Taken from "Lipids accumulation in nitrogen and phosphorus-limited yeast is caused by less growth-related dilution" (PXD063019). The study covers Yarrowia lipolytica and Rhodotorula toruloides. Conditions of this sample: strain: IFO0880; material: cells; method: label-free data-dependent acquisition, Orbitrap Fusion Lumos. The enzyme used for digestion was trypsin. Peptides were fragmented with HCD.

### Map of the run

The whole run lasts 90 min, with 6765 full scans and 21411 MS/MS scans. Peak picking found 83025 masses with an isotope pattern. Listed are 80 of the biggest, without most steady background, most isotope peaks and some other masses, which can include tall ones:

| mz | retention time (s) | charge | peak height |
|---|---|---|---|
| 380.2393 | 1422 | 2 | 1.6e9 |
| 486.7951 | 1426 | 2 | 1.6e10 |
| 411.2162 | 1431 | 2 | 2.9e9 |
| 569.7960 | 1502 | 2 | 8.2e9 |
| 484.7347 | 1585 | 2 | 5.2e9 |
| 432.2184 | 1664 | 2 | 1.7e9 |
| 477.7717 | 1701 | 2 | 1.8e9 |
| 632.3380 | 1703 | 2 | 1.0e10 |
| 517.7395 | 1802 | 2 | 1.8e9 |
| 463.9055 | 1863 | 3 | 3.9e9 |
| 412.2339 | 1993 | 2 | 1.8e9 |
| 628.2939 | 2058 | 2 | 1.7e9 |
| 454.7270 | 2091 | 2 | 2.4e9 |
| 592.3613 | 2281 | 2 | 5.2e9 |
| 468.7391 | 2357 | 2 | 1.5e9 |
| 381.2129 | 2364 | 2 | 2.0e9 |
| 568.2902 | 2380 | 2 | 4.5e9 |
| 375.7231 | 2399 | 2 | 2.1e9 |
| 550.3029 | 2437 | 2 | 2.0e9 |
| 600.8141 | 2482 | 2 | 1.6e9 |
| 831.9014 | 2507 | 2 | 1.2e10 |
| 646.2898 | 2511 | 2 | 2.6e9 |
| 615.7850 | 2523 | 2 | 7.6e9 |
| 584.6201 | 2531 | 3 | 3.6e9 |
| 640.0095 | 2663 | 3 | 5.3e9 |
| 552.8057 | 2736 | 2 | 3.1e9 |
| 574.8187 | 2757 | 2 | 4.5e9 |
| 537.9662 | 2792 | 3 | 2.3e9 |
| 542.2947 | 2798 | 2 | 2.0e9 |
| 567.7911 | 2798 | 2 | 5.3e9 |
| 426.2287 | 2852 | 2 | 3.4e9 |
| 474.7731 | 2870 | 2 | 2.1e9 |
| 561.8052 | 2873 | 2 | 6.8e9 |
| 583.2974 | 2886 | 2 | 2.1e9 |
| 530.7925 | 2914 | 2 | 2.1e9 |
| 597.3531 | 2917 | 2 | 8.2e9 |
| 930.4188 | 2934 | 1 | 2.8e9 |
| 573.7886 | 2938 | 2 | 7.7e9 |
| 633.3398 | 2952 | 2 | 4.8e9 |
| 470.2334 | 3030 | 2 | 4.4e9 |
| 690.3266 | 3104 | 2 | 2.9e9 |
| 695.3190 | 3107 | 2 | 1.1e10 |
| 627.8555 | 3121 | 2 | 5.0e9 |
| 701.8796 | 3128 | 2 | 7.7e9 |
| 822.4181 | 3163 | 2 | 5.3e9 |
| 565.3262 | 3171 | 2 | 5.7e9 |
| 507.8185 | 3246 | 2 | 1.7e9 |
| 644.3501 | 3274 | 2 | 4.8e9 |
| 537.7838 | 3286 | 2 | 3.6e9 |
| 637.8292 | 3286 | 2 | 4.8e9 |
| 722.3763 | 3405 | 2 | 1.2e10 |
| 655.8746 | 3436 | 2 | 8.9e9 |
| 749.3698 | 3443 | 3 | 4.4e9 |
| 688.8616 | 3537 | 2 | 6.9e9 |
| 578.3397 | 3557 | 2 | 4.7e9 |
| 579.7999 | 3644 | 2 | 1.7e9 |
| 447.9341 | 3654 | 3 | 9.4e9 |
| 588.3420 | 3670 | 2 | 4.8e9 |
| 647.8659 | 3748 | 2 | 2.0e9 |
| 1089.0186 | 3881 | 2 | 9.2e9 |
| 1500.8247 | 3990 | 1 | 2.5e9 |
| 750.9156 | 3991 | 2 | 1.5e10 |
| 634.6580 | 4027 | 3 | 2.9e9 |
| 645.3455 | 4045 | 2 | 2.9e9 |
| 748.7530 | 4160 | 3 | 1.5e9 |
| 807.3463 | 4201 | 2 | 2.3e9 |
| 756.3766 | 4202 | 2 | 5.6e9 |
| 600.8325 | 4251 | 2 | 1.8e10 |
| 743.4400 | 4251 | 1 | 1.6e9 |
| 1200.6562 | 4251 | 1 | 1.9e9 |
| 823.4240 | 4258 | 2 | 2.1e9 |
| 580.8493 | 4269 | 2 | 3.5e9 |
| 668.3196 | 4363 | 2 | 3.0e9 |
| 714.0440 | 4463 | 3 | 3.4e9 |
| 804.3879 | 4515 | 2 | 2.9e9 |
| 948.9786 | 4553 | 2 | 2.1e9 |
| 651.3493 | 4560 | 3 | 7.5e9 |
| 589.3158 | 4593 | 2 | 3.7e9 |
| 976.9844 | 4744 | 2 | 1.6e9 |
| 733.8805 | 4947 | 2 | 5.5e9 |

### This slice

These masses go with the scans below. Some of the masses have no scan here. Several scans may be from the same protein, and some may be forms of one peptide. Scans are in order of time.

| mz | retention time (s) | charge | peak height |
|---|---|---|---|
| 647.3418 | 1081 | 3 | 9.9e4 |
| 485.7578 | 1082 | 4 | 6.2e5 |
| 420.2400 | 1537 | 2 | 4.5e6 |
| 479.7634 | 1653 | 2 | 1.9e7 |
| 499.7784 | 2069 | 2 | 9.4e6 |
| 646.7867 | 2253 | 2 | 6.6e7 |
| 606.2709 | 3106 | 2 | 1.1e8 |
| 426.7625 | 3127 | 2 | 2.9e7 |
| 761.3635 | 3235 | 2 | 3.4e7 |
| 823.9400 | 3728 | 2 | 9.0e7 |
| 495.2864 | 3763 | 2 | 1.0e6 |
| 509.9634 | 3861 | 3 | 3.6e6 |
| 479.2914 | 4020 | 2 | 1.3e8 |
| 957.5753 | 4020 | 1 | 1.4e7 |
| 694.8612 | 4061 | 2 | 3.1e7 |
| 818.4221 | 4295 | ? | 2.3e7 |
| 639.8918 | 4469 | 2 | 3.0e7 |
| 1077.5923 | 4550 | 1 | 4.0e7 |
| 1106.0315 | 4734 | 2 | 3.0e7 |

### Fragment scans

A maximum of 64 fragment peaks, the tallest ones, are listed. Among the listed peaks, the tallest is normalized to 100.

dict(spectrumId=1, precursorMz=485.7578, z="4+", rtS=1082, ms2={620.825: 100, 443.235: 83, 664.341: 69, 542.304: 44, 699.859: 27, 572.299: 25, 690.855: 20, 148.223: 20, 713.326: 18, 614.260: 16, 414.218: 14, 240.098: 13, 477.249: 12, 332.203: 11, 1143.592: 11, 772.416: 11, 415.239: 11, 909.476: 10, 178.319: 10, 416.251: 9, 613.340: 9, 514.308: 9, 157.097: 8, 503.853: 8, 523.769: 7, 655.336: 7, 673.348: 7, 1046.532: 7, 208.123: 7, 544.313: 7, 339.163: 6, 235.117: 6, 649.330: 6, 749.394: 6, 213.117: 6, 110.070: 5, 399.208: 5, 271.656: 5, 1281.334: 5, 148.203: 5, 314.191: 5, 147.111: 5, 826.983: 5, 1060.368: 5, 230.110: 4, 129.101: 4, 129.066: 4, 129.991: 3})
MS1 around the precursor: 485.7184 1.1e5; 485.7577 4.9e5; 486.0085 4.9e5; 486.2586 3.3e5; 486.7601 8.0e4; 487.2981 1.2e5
Possible identities:
1. RGTQVASPPHHVEQPTAK: high, 99%
Protein: LIM zinc-binding domain-containing protein (AAT19DRAFT_15862, A0A2T0A509)
Annotation:
imm. H: 110.070
y1-H2O: 129.101
y1: 147.111
b4-H2O(2+): 213.117
int. PH: 235.117
b5(2+): 271.656
y11(3+): 414.218
a4: 415.239
y4: 416.251
b4: 443.235
a5: 514.308
y9(2+): 523.769
b5: 542.304
y5: 544.313
y10(2+): 572.299
b6: 613.340
y11(2+): 620.825
y6-H2O: 655.336
y12(2+): 664.341
y6: 673.348
y13-H2O(2+): 690.855
y13(2+): 699.859
y14(2+): 749.394
y7: 772.416
y8: 909.476
y9: 1046.532
y10: 1143.592

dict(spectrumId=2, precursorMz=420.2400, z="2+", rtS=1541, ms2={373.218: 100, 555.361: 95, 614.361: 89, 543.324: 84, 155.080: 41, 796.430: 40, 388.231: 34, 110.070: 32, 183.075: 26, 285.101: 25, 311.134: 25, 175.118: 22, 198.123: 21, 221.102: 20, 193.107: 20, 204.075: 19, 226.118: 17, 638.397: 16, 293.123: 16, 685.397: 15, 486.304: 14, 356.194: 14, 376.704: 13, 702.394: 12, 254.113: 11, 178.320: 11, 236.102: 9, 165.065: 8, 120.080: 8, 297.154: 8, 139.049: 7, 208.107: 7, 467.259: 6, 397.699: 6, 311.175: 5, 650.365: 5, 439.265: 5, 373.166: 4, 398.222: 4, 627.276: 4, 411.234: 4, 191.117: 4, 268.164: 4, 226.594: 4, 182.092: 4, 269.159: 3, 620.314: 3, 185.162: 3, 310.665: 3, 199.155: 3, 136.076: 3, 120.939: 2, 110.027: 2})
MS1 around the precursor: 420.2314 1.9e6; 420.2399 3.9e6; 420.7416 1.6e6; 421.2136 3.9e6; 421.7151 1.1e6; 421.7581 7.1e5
Possible identities:
1. GPAAVPATR: low, 45%
2. GPAAVAPTR: very low, 10%
3. something unlisted: low, 45%
Two adjacent residues could be the other way round.
Protein: Uncharacterized protein (AAT19DRAFT_13390, A0A2T0AEE3), if the peptide is right
Annotation (first sequence):
b2: 155.080
y1: 175.118
a3: 198.123
b3-H2O: 208.107
b3: 226.118
int. AVP: 268.164
a4: 269.159
b4: 297.154
precursor-H2O(2+): 411.234
y5: 543.324
y6: 614.361
y7: 685.397

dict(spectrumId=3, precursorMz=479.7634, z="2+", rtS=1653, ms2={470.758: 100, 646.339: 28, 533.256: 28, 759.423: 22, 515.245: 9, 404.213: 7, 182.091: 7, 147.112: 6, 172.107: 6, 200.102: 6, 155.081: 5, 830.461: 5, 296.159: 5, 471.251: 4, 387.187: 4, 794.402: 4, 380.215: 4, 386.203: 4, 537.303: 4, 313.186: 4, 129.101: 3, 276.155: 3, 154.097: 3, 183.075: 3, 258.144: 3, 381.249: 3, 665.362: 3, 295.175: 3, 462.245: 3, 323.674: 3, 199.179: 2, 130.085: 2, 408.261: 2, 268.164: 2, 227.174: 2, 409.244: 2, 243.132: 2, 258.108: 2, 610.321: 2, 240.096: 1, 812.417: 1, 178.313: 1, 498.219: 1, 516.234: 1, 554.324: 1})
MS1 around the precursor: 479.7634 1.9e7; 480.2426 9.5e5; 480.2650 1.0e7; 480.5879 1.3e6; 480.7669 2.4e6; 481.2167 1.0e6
Possible identities:
1. QALLEQEK: high, 99%
Protein: BY PROTMAP: gi|472583240|gb|EMS20883.1| pre-mRNA-splicing factor CLF1 [Rhodosporidium toruloides NP11] gi|647401787|emb|CDR48142.1| RHTO0S16e02168g1_1 [Rhodosporidium toruloides] (FGENESH: predicted gene_2.240, A0A0K3C9K1)
Annotation:
y1-H2O: 129.101
y1-NH3: 130.085
y1: 147.112
a2: 172.107
b2-H2O: 182.091
b2-NH3: 183.075
int. LL-CO: 199.179
b2: 200.102
int. LL: 227.174
int. EQ-H2O: 240.096
int. LE: 243.132
int. EQ: 258.108
y2-H2O: 258.144
y2: 276.155
b3-H2O: 295.175
b3-NH3: 296.159
b3: 313.186
y5(2+): 323.674
y6(2+): 380.215
y3-H2O: 386.203
y3-NH3: 387.187
y3: 404.213
b4-H2O: 408.261
b4-NH3: 409.244
precursor-H2O(2+): 470.758
precursor-NH3(2+): 471.251
y4-H2O: 515.245
y4-NH3: 516.234
y4: 533.256
b5-H2O: 537.303
y5: 646.339
b6-H2O: 665.362
y6: 759.423
b7-H2O: 794.402
b7: 812.417
y7: 830.461

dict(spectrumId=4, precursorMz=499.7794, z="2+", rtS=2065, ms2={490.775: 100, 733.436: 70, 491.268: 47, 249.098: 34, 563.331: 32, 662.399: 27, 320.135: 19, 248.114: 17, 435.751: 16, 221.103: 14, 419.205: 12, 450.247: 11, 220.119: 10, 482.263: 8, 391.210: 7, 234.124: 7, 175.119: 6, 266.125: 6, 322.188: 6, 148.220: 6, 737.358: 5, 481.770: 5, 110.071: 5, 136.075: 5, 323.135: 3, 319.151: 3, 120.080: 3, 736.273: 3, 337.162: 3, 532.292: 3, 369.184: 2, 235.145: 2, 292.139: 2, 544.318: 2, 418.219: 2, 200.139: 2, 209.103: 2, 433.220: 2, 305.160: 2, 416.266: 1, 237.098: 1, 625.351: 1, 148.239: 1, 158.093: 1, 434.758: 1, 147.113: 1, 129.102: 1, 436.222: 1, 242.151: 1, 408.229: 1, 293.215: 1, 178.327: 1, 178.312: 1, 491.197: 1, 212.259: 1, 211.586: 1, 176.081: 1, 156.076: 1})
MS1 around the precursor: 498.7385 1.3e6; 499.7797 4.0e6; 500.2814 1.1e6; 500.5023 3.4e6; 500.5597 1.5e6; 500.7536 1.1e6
Possible identities:
1. QHAVLQFR: high, 99%
Protein: FHA domain-containing protein (AAT19DRAFT_10781, A0A2S9ZY03)
Annotation:
imm. H: 110.071
imm. F: 120.080
y1-NH3: 158.093
y1: 175.119
int. HA: 209.103
int. LQ: 242.151
b2-H2O: 248.114
b2-NH3: 249.098
b2: 266.125
y2-NH3: 305.160
b3-H2O: 319.151
b3-NH3: 320.135
y2: 322.188
b3: 337.162
b4-H2O: 418.219
b4-NH3: 419.205
y3-NH3: 433.220
y7(2+): 435.751
y3: 450.247
precursor-H2O(2+): 490.775
precursor-NH3(2+): 491.268
b5-NH3: 532.292
y4: 563.331
y5: 662.399
y6: 733.436

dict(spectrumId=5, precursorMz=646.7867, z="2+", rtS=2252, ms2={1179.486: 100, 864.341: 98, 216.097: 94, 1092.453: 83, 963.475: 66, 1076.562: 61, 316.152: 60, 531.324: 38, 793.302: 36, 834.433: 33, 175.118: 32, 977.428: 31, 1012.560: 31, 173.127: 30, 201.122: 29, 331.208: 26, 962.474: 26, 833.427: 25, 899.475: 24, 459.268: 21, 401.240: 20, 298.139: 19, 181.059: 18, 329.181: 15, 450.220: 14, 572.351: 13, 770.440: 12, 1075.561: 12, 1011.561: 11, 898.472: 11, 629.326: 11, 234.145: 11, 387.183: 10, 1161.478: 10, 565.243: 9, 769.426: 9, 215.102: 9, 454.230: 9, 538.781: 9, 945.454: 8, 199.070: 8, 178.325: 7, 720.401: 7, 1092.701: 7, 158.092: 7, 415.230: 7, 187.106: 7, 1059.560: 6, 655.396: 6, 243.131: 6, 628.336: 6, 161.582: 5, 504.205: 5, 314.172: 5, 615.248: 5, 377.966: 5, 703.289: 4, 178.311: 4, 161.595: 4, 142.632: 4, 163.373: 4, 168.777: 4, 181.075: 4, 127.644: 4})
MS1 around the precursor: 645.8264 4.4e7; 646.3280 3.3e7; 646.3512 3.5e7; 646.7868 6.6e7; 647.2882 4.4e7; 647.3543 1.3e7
Possible identities:
1. ISDIAC[+125.0477]DSESK: high, 99%
Protein: Small ribosomal subunit protein uS5m (FGENESH: predicted gene_9.98, A0A0K3CNY6)
Annotation:
a2: 173.127
b2: 201.122
y2: 234.145
b3-H2O: 298.139
b3: 316.152
y4: 450.220
y5: 565.243
y6: 793.302
y7: 864.341
y8: 977.428
y9: 1092.453
y10-H2O: 1161.478
y10: 1179.486

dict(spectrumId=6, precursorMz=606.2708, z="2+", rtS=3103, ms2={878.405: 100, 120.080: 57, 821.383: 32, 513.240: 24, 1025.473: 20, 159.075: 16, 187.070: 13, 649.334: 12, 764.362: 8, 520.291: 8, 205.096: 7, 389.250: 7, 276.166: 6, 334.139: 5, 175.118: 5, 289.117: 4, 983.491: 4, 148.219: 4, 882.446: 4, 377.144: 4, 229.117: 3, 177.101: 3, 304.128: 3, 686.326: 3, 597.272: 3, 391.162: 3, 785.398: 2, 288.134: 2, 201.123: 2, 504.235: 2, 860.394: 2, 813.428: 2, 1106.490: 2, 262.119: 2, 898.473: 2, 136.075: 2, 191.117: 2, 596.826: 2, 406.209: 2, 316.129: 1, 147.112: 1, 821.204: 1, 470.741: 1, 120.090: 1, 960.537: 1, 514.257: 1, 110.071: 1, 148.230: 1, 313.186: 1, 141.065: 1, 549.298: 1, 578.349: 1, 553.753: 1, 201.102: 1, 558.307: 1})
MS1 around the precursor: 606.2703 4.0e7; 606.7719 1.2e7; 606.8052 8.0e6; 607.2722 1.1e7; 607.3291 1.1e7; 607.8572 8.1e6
Possible identities:
1. DAFGGDEMLTR: high, 99%
Protein: BY PROTMAP: gi|472581523|gb|EMS19257.1| glycosyltransferase family 31 protein [Rhodosporidium toruloides NP11] gi|647397024|emb|CDR39791.1| RHTO0S04e09538g1_1 [Rhodosporidium toruloides] (FGENESH: predicted gene_1.388, A0A0K3C773)
Annotation:
imm. F: 120.080
a2: 159.075
y1: 175.118
int. FG-CO: 177.101
b2: 187.070
int. FG: 205.096
int. FGG: 262.119
y2: 276.166
b3-H2O: 316.129
b3: 334.139
int. FGGD: 377.144
y3: 389.250
b4: 391.162
y9-H2O(2+): 504.235
y9(2+): 513.240
y4: 520.291
precursor-H2O(2+): 597.272
y5: 649.334
y6: 764.362
y7: 821.383
y8-H2O: 860.394
y8: 878.405
y9: 1025.473

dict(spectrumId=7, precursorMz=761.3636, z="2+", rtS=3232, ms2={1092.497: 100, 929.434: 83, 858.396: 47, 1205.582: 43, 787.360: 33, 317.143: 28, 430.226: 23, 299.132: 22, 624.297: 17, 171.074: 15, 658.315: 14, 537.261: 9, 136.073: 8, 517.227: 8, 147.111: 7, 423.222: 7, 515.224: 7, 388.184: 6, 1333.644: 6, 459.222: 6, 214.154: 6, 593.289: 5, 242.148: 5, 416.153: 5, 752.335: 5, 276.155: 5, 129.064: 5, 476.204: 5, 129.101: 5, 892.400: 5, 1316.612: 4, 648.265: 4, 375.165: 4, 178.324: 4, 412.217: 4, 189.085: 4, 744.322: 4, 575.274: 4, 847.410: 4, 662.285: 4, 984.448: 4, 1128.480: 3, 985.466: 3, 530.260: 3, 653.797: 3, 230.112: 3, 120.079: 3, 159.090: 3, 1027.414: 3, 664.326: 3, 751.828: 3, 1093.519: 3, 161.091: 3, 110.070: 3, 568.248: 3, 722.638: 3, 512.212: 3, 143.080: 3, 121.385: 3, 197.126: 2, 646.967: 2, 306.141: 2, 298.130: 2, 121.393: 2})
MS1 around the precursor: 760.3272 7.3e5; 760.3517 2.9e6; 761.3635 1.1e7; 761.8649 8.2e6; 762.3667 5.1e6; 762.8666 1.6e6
Possible identities:
1. STQLYAAYSNFEK: high, 99%
Protein: BY PROTMAP: gi|472583240|gb|EMS20883.1| pre-mRNA-splicing factor CLF1 [Rhodosporidium toruloides NP11] gi|647401787|emb|CDR48142.1| RHTO0S16e02168g1_1 [Rhodosporidium toruloides] (FGENESH: predicted gene_2.240, A0A0K3C9K1)
Annotation:
imm. F: 120.079
y1-H2O: 129.101
imm. Y: 136.073
int. AA: 143.080
y1: 147.111
a2: 161.091
b2-H2O: 171.074
b2: 189.085
int. QL-CO: 214.154
int. TQ: 230.112
int. QL: 242.148
y2: 276.155
b3-H2O: 299.132
int. YAA: 306.141
b3: 317.143
b4-H2O: 412.217
y3: 423.222
b4: 430.226
int. YSNF: 512.212
y4: 537.261
b5-H2O: 575.274
b5: 593.289
y5: 624.297
y11-H2O(2+): 658.315
b6: 664.326
y6: 787.360
y7: 858.396
y8: 929.434
b9: 985.466
y9: 1092.497
y10: 1205.582
y11-NH3: 1316.612
y11: 1333.644

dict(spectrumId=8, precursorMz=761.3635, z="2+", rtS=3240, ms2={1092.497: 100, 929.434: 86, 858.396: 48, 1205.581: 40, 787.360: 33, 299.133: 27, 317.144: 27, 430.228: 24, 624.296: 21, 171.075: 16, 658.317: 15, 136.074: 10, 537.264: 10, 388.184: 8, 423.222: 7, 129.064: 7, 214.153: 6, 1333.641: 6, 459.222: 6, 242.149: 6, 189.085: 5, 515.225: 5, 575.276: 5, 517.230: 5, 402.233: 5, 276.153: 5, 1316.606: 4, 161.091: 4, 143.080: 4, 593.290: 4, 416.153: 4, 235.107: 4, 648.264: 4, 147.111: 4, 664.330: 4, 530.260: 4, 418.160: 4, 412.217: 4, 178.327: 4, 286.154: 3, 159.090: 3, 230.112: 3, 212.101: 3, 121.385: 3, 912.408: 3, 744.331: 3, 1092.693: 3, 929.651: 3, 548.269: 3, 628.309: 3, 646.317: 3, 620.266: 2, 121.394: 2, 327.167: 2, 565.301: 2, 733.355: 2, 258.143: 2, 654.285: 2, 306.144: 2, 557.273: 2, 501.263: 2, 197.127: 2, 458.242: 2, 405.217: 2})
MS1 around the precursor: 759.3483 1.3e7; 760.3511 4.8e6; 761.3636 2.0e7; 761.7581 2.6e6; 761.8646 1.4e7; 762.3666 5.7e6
The same precursor as scan 7 and at about the same time. The peaks in common include that scan's y4, y5, y6, y7, y8, y9, y10 and y11.
Possible identities:
1. STQLYAAYSNFEK: high, 99%
Protein: BY PROTMAP: gi|472583240|gb|EMS20883.1| pre-mRNA-splicing factor CLF1 [Rhodosporidium toruloides NP11] gi|647401787|emb|CDR48142.1| RHTO0S16e02168g1_1 [Rhodosporidium toruloides] (FGENESH: predicted gene_2.240, A0A0K3C9K1)
Annotation:
imm. Y: 136.074
int. AA: 143.080
y1: 147.111
a2: 161.091
b2-H2O: 171.075
b2: 189.085
int. TQ-H2O: 212.101
int. QL-CO: 214.153
int. TQ: 230.112
int. YA: 235.107
int. QL: 242.149
y2-H2O: 258.143
y2: 276.153
b3-H2O: 299.133
int. YAA: 306.144
b3: 317.144
a4: 402.233
y3-H2O: 405.217
b4-H2O: 412.217
y3: 423.222
b4: 430.228
y4: 537.264
b5-H2O: 575.276
b5: 593.290
y5: 624.296
b6-H2O: 646.317
y11-H2O(2+): 658.317
b6: 664.330
y6: 787.360
y7: 858.396
y8-NH3: 912.408
y8: 929.434
y9: 1092.497
y10: 1205.581
y11-NH3: 1316.606
y11: 1333.641

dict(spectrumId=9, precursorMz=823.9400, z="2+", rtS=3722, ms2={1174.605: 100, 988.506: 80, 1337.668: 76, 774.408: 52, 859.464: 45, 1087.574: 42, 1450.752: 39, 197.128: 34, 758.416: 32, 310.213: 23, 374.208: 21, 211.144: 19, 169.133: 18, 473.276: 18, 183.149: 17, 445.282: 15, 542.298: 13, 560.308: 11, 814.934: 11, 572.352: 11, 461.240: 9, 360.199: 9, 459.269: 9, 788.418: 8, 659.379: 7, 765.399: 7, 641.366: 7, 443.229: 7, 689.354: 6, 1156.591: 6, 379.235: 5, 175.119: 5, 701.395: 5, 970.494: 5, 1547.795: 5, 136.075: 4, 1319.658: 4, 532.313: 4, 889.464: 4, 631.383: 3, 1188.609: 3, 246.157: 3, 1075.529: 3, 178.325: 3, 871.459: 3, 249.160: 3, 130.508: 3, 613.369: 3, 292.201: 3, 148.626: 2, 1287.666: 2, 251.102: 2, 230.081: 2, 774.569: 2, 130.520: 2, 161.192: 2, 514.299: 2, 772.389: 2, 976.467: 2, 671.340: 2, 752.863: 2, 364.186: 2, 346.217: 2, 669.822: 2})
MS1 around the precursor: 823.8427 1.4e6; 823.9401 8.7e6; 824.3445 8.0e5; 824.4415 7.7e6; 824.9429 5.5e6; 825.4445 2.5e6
Possible identities:
1. VPLYSVETGEIVNAR: high, 99%
Protein: Small ribosomal subunit protein uS5m (FGENESH: predicted gene_9.98, A0A0K3CNY6)
Annotation:
imm. Y: 136.075
a2: 169.133
y1: 175.119
int. PL-CO: 183.149
b2: 197.128
int. PL: 211.144
y2: 246.157
int. YS: 251.102
b3-H2O: 292.201
b3: 310.213
y3: 360.199
int. LYS: 364.186
int. PLY: 374.208
a4: 445.282
y4: 459.269
int. PLYS: 461.240
b4: 473.276
a5: 532.313
b5-H2O: 542.298
b5: 560.308
y5: 572.352
a6: 631.383
b6-H2O: 641.366
b6: 659.379
int. PLYSVE: 689.354
y6: 701.395
y7: 758.416
y14-H2O(2+): 765.399
y14(2+): 774.408
b7: 788.418
precursor-H2O(2+): 814.934
y8: 859.464
b8-H2O: 871.459
b8: 889.464
y9-H2O: 970.494
y9: 988.506
b10: 1075.529
y10: 1087.574
y11-H2O: 1156.591
y11: 1174.605
b11: 1188.609
y12-H2O: 1319.658
y12: 1337.668
y13: 1450.752
y14: 1547.795

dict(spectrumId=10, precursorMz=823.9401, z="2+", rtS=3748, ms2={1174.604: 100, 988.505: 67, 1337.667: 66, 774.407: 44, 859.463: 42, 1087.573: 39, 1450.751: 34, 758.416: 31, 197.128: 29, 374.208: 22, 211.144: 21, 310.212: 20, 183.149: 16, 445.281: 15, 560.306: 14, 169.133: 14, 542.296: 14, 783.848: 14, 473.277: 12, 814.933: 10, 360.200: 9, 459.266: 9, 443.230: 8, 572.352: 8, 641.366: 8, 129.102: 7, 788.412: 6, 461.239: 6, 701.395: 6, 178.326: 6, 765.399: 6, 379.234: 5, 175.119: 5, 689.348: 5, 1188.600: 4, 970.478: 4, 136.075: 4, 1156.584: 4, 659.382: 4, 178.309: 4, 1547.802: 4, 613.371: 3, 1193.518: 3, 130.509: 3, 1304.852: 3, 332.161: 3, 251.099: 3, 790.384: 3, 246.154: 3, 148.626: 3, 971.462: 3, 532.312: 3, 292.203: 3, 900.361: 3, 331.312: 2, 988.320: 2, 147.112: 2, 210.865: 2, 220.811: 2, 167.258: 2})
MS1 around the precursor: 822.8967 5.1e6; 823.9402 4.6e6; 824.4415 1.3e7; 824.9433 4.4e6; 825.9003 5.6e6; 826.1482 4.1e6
Same precursor as scan 9 and at about the same time. The peaks in common include that scan's y8, y9, y10, y11, y12, y13, y14 and y14(2+).
Possible identities:
1. VPLYSVETGEIVNAR: high, 99%
Protein: Small ribosomal subunit protein uS5m (FGENESH: predicted gene_9.98, A0A0K3CNY6)
Annotation:
imm. Y: 136.075
a2: 169.133
y1: 175.119
int. PL-CO: 183.149
b2: 197.128
int. PL: 211.144
y2: 246.154
b3-H2O: 292.203
b3: 310.212
y3: 360.200
int. PLY: 374.208
a4: 445.281
y4: 459.266
int. PLYS: 461.239
b4: 473.277
a5: 532.312
b5-H2O: 542.296
b5: 560.306
y5: 572.352
b6-H2O: 641.366
b6: 659.382
int. PLYSVE: 689.348
y6: 701.395
y7: 758.416
y14-H2O(2+): 765.399
y14(2+): 774.407
b7: 788.412
precursor-H2O(2+): 814.933
y8: 859.463
y9: 988.505
y10: 1087.573
y11-H2O: 1156.584
y11: 1174.604
y12: 1337.667
y13: 1450.751
y14: 1547.802

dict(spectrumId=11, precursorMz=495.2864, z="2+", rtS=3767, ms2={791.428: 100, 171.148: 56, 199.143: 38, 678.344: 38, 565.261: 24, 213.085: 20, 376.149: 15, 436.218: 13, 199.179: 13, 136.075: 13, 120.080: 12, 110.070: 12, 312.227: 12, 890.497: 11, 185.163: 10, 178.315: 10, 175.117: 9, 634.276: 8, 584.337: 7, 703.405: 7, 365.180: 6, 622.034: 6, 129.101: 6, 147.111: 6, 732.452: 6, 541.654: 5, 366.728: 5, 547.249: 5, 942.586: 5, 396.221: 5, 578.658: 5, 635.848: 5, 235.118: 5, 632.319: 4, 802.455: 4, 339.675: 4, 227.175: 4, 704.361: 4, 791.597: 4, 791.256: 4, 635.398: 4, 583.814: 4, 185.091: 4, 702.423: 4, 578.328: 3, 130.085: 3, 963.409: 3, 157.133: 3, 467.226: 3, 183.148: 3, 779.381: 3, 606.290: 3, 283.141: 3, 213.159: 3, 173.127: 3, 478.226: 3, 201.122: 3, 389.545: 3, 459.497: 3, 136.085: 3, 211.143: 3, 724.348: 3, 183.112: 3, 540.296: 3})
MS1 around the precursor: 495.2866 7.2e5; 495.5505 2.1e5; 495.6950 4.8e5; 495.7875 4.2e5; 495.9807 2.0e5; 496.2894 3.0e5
Possible identities:
1. VVLLEAW[+31.9898]K: fairly high, 90%
Protein: BY PROTMAP: gi|472583240|gb|EMS20883.1| pre-mRNA-splicing factor CLF1 [Rhodosporidium toruloides NP11] gi|647401787|emb|CDR48142.1| RHTO0S16e02168g1_1 [Rhodosporidium toruloides] (FGENESH: predicted gene_2.240, A0A0K3C9K1)
Annotation:
y1-H2O: 129.101
y1-NH3: 130.085
y1: 147.111
a2: 171.148
int. VL-CO: 185.163
b2: 199.143
int. LL-CO: 199.179
int. VL: 213.159
int. LL: 227.175
b3: 312.227
y5(2+): 339.675
y2: 365.180
y6(2+): 396.221
y3: 436.218
y4-H2O: 547.249
y4: 565.261
y5: 678.344
y6: 791.428
y7: 890.497

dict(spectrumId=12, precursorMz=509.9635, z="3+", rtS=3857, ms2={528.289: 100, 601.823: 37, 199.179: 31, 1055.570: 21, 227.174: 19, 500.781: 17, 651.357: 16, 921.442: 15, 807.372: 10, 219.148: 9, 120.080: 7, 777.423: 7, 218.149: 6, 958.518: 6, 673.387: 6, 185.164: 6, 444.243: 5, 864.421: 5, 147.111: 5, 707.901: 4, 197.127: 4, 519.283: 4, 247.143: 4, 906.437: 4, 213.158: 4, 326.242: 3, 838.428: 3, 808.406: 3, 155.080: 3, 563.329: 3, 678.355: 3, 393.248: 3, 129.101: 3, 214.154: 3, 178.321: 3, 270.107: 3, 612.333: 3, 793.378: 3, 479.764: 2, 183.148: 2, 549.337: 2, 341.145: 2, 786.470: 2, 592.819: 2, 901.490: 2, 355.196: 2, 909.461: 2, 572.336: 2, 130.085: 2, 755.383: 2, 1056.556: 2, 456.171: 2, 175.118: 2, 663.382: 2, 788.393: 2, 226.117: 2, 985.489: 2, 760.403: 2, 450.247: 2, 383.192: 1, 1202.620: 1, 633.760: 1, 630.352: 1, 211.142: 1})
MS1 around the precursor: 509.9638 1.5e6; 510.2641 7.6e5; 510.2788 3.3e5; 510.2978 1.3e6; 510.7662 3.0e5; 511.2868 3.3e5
Possible identities:
1. LLVFPGDITKPEAK: high, 99%
Protein: FAD binding domain-domain containing protein (AAT19DRAFT_12822, A0A2T0ACS2)
Annotation:
imm. F: 120.080
y1-H2O: 129.101
y1-NH3: 130.085
y1: 147.111
int. PG: 155.080
int. LV-CO: 185.164
a2: 199.179
int. LV: 213.158
y2: 218.149
int. VF-CO: 219.148
b2: 227.174
int. VF: 247.143
int. PGD: 270.107
b3: 326.242
int. KPE: 355.196
int. PGDI: 383.192
y4: 444.243
y9(2+): 479.764
y10-H2O(2+): 519.283
y10(2+): 528.289
y5: 572.336
y11-H2O(2+): 592.819
y11(2+): 601.823
int. PGDITK: 612.333
y12(2+): 651.357
y6: 673.387
y13(2+): 707.901
y7: 786.470
y8: 901.490
y9: 958.518
y10: 1055.570

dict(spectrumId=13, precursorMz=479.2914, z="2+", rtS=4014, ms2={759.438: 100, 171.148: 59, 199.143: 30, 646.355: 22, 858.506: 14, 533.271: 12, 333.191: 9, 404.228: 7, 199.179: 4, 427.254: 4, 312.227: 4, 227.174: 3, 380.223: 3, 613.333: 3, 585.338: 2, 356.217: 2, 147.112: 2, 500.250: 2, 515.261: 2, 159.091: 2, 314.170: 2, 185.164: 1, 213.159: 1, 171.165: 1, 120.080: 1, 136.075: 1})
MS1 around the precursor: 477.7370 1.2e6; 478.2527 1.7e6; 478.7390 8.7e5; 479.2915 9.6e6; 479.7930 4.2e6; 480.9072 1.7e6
Compared with scan 11, this peptide measures about 31.99 Da lighter. Shared peaks include scan 11's b2, b3 and y1. Shifted by that mass: that scan's y2 to 333.191, y3 to 404.228, y4 to 533.271, y5 to 646.355, y6 to 759.438.
Possible identities:
1. VVLLEAWK: high, 99%
Protein: BY PROTMAP: gi|472583240|gb|EMS20883.1| pre-mRNA-splicing factor CLF1 [Rhodosporidium toruloides NP11] gi|647401787|emb|CDR48142.1| RHTO0S16e02168g1_1 [Rhodosporidium toruloides] (FGENESH: predicted gene_2.240, A0A0K3C9K1)
Annotation:
y1: 147.112
imm. W: 159.091
a2: 171.148
int. VL-CO: 185.164
b2: 199.143
int. LL-CO: 199.179
int. VL: 213.159
int. LL: 227.174
b3: 312.227
int. LEA: 314.170
y2: 333.191
int. LLE: 356.217
y6(2+): 380.223
y3: 404.228
int. LLEA: 427.254
int. LEAW: 500.250
y4-H2O: 515.261
y4: 533.271
y5: 646.355
y6: 759.438
y7: 858.506

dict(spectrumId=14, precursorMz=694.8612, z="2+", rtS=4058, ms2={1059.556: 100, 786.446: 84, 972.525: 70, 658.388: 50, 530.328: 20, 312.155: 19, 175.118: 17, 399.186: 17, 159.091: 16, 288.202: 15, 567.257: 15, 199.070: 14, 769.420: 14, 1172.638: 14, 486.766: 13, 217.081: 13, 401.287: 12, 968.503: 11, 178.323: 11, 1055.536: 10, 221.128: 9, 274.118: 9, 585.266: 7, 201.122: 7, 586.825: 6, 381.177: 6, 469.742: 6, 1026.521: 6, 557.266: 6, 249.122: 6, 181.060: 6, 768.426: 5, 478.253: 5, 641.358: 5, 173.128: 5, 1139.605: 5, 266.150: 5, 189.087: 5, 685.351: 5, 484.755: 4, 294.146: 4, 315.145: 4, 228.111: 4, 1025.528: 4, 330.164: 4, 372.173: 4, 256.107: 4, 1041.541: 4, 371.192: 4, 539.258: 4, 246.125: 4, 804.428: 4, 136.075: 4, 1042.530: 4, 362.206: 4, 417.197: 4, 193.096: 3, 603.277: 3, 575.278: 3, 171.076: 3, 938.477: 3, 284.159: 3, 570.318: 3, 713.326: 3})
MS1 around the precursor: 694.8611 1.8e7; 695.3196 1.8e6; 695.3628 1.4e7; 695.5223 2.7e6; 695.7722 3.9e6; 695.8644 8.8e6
Possible identities:
1. ESLSWQQELLR: high, 99%
Protein: Proteophosphoglycan ppg4 (FGENESH: predicted gene_16.146, A0A0K3CNP3)
Annotation:
imm. W: 159.091
int. SL-CO: 173.128
y1: 175.118
a2: 189.087
b2-H2O: 199.070
int. SL: 201.122
b2: 217.081
int. SW-CO: 246.125
int. SW-H2O: 256.107
int. SW: 274.118
y2: 288.202
b3-H2O: 312.155
int. WQ: 315.145
b3: 330.164
int. QEL: 371.192
b4-H2O: 399.186
y3: 401.287
b4: 417.197
y7-NH3(2+): 478.253
y7(2+): 486.766
y4: 530.328
a5: 575.278
b5-H2O: 585.266
y9(2+): 586.825
b5: 603.277
y5-NH3: 641.358
y5: 658.388
b6-H2O: 713.326
y6-NH3: 769.420
y6: 786.446
y7: 972.525
y8-H2O: 1041.541
y8-NH3: 1042.530
y8: 1059.556
y9: 1172.638

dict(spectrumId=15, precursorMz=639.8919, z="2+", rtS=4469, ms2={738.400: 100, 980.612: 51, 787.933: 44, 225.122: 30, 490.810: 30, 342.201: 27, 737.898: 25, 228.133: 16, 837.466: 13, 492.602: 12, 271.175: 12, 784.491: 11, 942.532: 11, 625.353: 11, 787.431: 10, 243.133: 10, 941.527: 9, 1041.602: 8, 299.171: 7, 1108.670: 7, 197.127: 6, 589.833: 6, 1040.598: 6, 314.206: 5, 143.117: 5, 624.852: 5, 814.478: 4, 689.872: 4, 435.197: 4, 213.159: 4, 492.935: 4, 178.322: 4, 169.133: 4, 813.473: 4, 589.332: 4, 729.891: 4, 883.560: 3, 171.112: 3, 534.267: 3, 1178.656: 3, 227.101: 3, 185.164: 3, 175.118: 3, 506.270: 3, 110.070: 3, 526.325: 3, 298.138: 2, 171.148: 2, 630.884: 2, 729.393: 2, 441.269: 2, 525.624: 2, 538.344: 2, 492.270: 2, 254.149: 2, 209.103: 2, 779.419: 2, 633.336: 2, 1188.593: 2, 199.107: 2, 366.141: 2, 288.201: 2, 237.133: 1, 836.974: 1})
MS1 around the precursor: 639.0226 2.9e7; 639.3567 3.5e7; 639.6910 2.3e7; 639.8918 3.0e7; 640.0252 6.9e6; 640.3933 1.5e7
Possible identities:
1. GLGAPVGSILLGPK: medium, 75%
2. something unlisted: very low, 25%
Protein: BY PROTMAP: gi|472581932|gb|EMS19640.1| threonine aldolase [Rhodosporidium toruloides NP11] gi|647394978|emb|CDR36214.1| RHTO0S01e16754g1_1 [Rhodosporidium toruloides] (FGENESH: predicted gene_1.765, A0A0K3C5G1), if the peptide is right
Annotation:
a2: 143.117
b2: 171.112
b3: 228.133
int. PVG: 254.149
a4: 271.175
b4: 299.171
int. SIL: 314.206
y10(2+): 490.810
y11(2+): 526.325
precursor-H2O(2+): 630.884
y8: 784.491
y9: 883.560
y10: 980.612
y12: 1108.670

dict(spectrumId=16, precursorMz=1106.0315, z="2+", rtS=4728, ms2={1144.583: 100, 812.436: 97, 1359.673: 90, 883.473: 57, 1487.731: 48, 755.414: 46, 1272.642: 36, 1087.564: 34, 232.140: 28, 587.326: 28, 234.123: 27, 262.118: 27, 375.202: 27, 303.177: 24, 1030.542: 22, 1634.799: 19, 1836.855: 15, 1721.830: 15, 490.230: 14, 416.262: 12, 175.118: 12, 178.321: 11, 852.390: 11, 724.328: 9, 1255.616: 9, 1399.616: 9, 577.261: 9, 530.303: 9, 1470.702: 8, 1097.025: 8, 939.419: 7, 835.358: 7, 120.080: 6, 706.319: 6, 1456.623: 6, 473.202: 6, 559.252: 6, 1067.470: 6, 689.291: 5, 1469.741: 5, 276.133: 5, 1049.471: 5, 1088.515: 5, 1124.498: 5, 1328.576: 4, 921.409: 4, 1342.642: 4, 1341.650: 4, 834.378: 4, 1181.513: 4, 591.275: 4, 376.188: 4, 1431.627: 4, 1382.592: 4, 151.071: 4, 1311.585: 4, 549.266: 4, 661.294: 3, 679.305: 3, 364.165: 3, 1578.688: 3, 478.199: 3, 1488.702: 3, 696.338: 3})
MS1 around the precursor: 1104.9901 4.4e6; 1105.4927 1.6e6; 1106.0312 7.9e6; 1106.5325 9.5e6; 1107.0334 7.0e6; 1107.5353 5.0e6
Possible identities:
1. NFLDSFQSQGGFAGPAGNLAGR: high, 99%
Protein: SGT1 protein-domain containing protein (FGENESH: predicted gene_5.151, A0A0K3CDW5)
Annotation:
imm. F: 120.080
y1: 175.118
y2: 232.140
a2: 234.123
b2: 262.118
int. FQ: 276.133
y3: 303.177
b3: 375.202
int. FLD: 376.188
y4: 416.262
b4-NH3: 473.202
b4: 490.230
y5: 530.303
a5: 549.266
b5-H2O: 559.252
b5: 577.261
y6: 587.326
a6: 696.338
b6-H2O: 706.319
b6: 724.328
y8: 755.414
y9: 812.436
b7-H2O: 834.378
b7-NH3: 835.358
b7: 852.390
y10: 883.473
b8-H2O: 921.409
b8: 939.419
y11: 1030.542
b9-H2O: 1049.471
b9: 1067.470
y12: 1087.564
precursor-H2O(2+): 1097.025
b10: 1124.498
y13: 1144.583
b11: 1181.513
y14-NH3: 1255.616
y14: 1272.642
b12: 1328.576
y15-NH3: 1342.642
y15: 1359.673
b13-NH3: 1382.592
b13: 1399.616
y16-NH3: 1470.702
y16: 1487.731
y17: 1634.799
y18: 1721.830
y19: 1836.855

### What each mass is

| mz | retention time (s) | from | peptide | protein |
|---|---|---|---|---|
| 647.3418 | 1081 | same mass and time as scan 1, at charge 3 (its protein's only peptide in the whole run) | RGTQVASPPHHVEQPTAK | LIM zinc-binding domain-containing protein (A0A2T0A509) (rests on one peptide) |
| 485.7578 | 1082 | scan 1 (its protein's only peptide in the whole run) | RGTQVASPPHHVEQPTAK | LIM zinc-binding domain-containing protein (A0A2T0A509) (rests on one peptide) |
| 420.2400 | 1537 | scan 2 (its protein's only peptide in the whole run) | GPAAVPATR (only a guess) | Uncharacterized protein (A0A2T0AEE3), if the peptide is right (rests on one peptide) |
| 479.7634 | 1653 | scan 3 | QALLEQEK | BY PROTMAP: gi|472583240|gb|EMS20883.1| pre-mRNA-splicing factor CLF1 [Rhodosporidium toruloides NP11] gi|647401787|emb|CDR48142.1| RHTO0S16e02168g1_1 [Rhodosporidium toruloides] (A0A0K3C9K1) |
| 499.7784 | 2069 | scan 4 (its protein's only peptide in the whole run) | QHAVLQFR | FHA domain-containing protein (A0A2S9ZY03) (rests on one peptide) |
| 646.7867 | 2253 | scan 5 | ISDIAC[+125.0477]DSESK | Small ribosomal subunit protein uS5m (A0A0K3CNY6) |
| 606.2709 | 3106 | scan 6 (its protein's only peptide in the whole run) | DAFGGDEMLTR | BY PROTMAP: gi|472581523|gb|EMS19257.1| glycosyltransferase family 31 protein [Rhodosporidium toruloides NP11] gi|647397024|emb|CDR39791.1| RHTO0S04e09538g1_1 [Rhodosporidium toruloides] (A0A0K3C773) (rests on one peptide) |
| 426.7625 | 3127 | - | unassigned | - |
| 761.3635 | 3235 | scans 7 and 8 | STQLYAAYSNFEK | BY PROTMAP: gi|472583240|gb|EMS20883.1| pre-mRNA-splicing factor CLF1 [Rhodosporidium toruloides NP11] gi|647401787|emb|CDR48142.1| RHTO0S16e02168g1_1 [Rhodosporidium toruloides] (A0A0K3C9K1) |
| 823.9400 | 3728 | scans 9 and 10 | VPLYSVETGEIVNAR | Small ribosomal subunit protein uS5m (A0A0K3CNY6) |
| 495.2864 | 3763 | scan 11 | VVLLEAW[+31.9898]K | BY PROTMAP: gi|472583240|gb|EMS20883.1| pre-mRNA-splicing factor CLF1 [Rhodosporidium toruloides NP11] gi|647401787|emb|CDR48142.1| RHTO0S16e02168g1_1 [Rhodosporidium toruloides] (A0A0K3C9K1) |
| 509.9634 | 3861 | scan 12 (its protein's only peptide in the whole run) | LLVFPGDITKPEAK | FAD binding domain-domain containing protein (A0A2T0ACS2) (rests on one peptide) |
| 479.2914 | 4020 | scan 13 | VVLLEAWK | BY PROTMAP: gi|472583240|gb|EMS20883.1| pre-mRNA-splicing factor CLF1 [Rhodosporidium toruloides NP11] gi|647401787|emb|CDR48142.1| RHTO0S16e02168g1_1 [Rhodosporidium toruloides] (A0A0K3C9K1) |
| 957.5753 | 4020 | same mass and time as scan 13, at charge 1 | VVLLEAWK | BY PROTMAP: gi|472583240|gb|EMS20883.1| pre-mRNA-splicing factor CLF1 [Rhodosporidium toruloides NP11] gi|647401787|emb|CDR48142.1| RHTO0S16e02168g1_1 [Rhodosporidium toruloides] (A0A0K3C9K1) |
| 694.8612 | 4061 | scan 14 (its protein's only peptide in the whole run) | ESLSWQQELLR | Proteophosphoglycan ppg4 (A0A0K3CNP3) (rests on one peptide) |
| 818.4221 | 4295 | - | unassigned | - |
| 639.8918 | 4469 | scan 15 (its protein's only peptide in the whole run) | GLGAPVGSILLGPK (uncertain) | BY PROTMAP: gi|472581932|gb|EMS19640.1| threonine aldolase [Rhodosporidium toruloides NP11] gi|647394978|emb|CDR36214.1| RHTO0S01e16754g1_1 [Rhodosporidium toruloides] (A0A0K3C5G1), if the peptide is right (rests on one peptide) |
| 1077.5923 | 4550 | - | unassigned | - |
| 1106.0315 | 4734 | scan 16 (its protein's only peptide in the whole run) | NFLDSFQSQGGFAGPAGNLAGR | SGT1 protein-domain containing protein (A0A0K3CDW5) (rests on one peptide) |

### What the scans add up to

- Scans 3, 7, 8, 11 and 13: 3 peptides of BY PROTMAP: gi|472583240|gb|EMS20883.1| pre-mRNA-splicing factor CLF1 [Rhodosporidium toruloides NP11] gi|647401787|emb|CDR48142.1| RHTO0S16e02168g1_1 [Rhodosporidium toruloides] (FGENESH: predicted gene_2.240, A0A0K3C9K1). These scans cover residues 281-293, 631-638 and 703-710 of its 737 residues.
- Scans 5, 9 and 10: 2 peptides of Small ribosomal subunit protein uS5m (FGENESH: predicted gene_9.98, A0A0K3CNY6). These scans cover residues 490-500 and 899-913 of its 992 residues.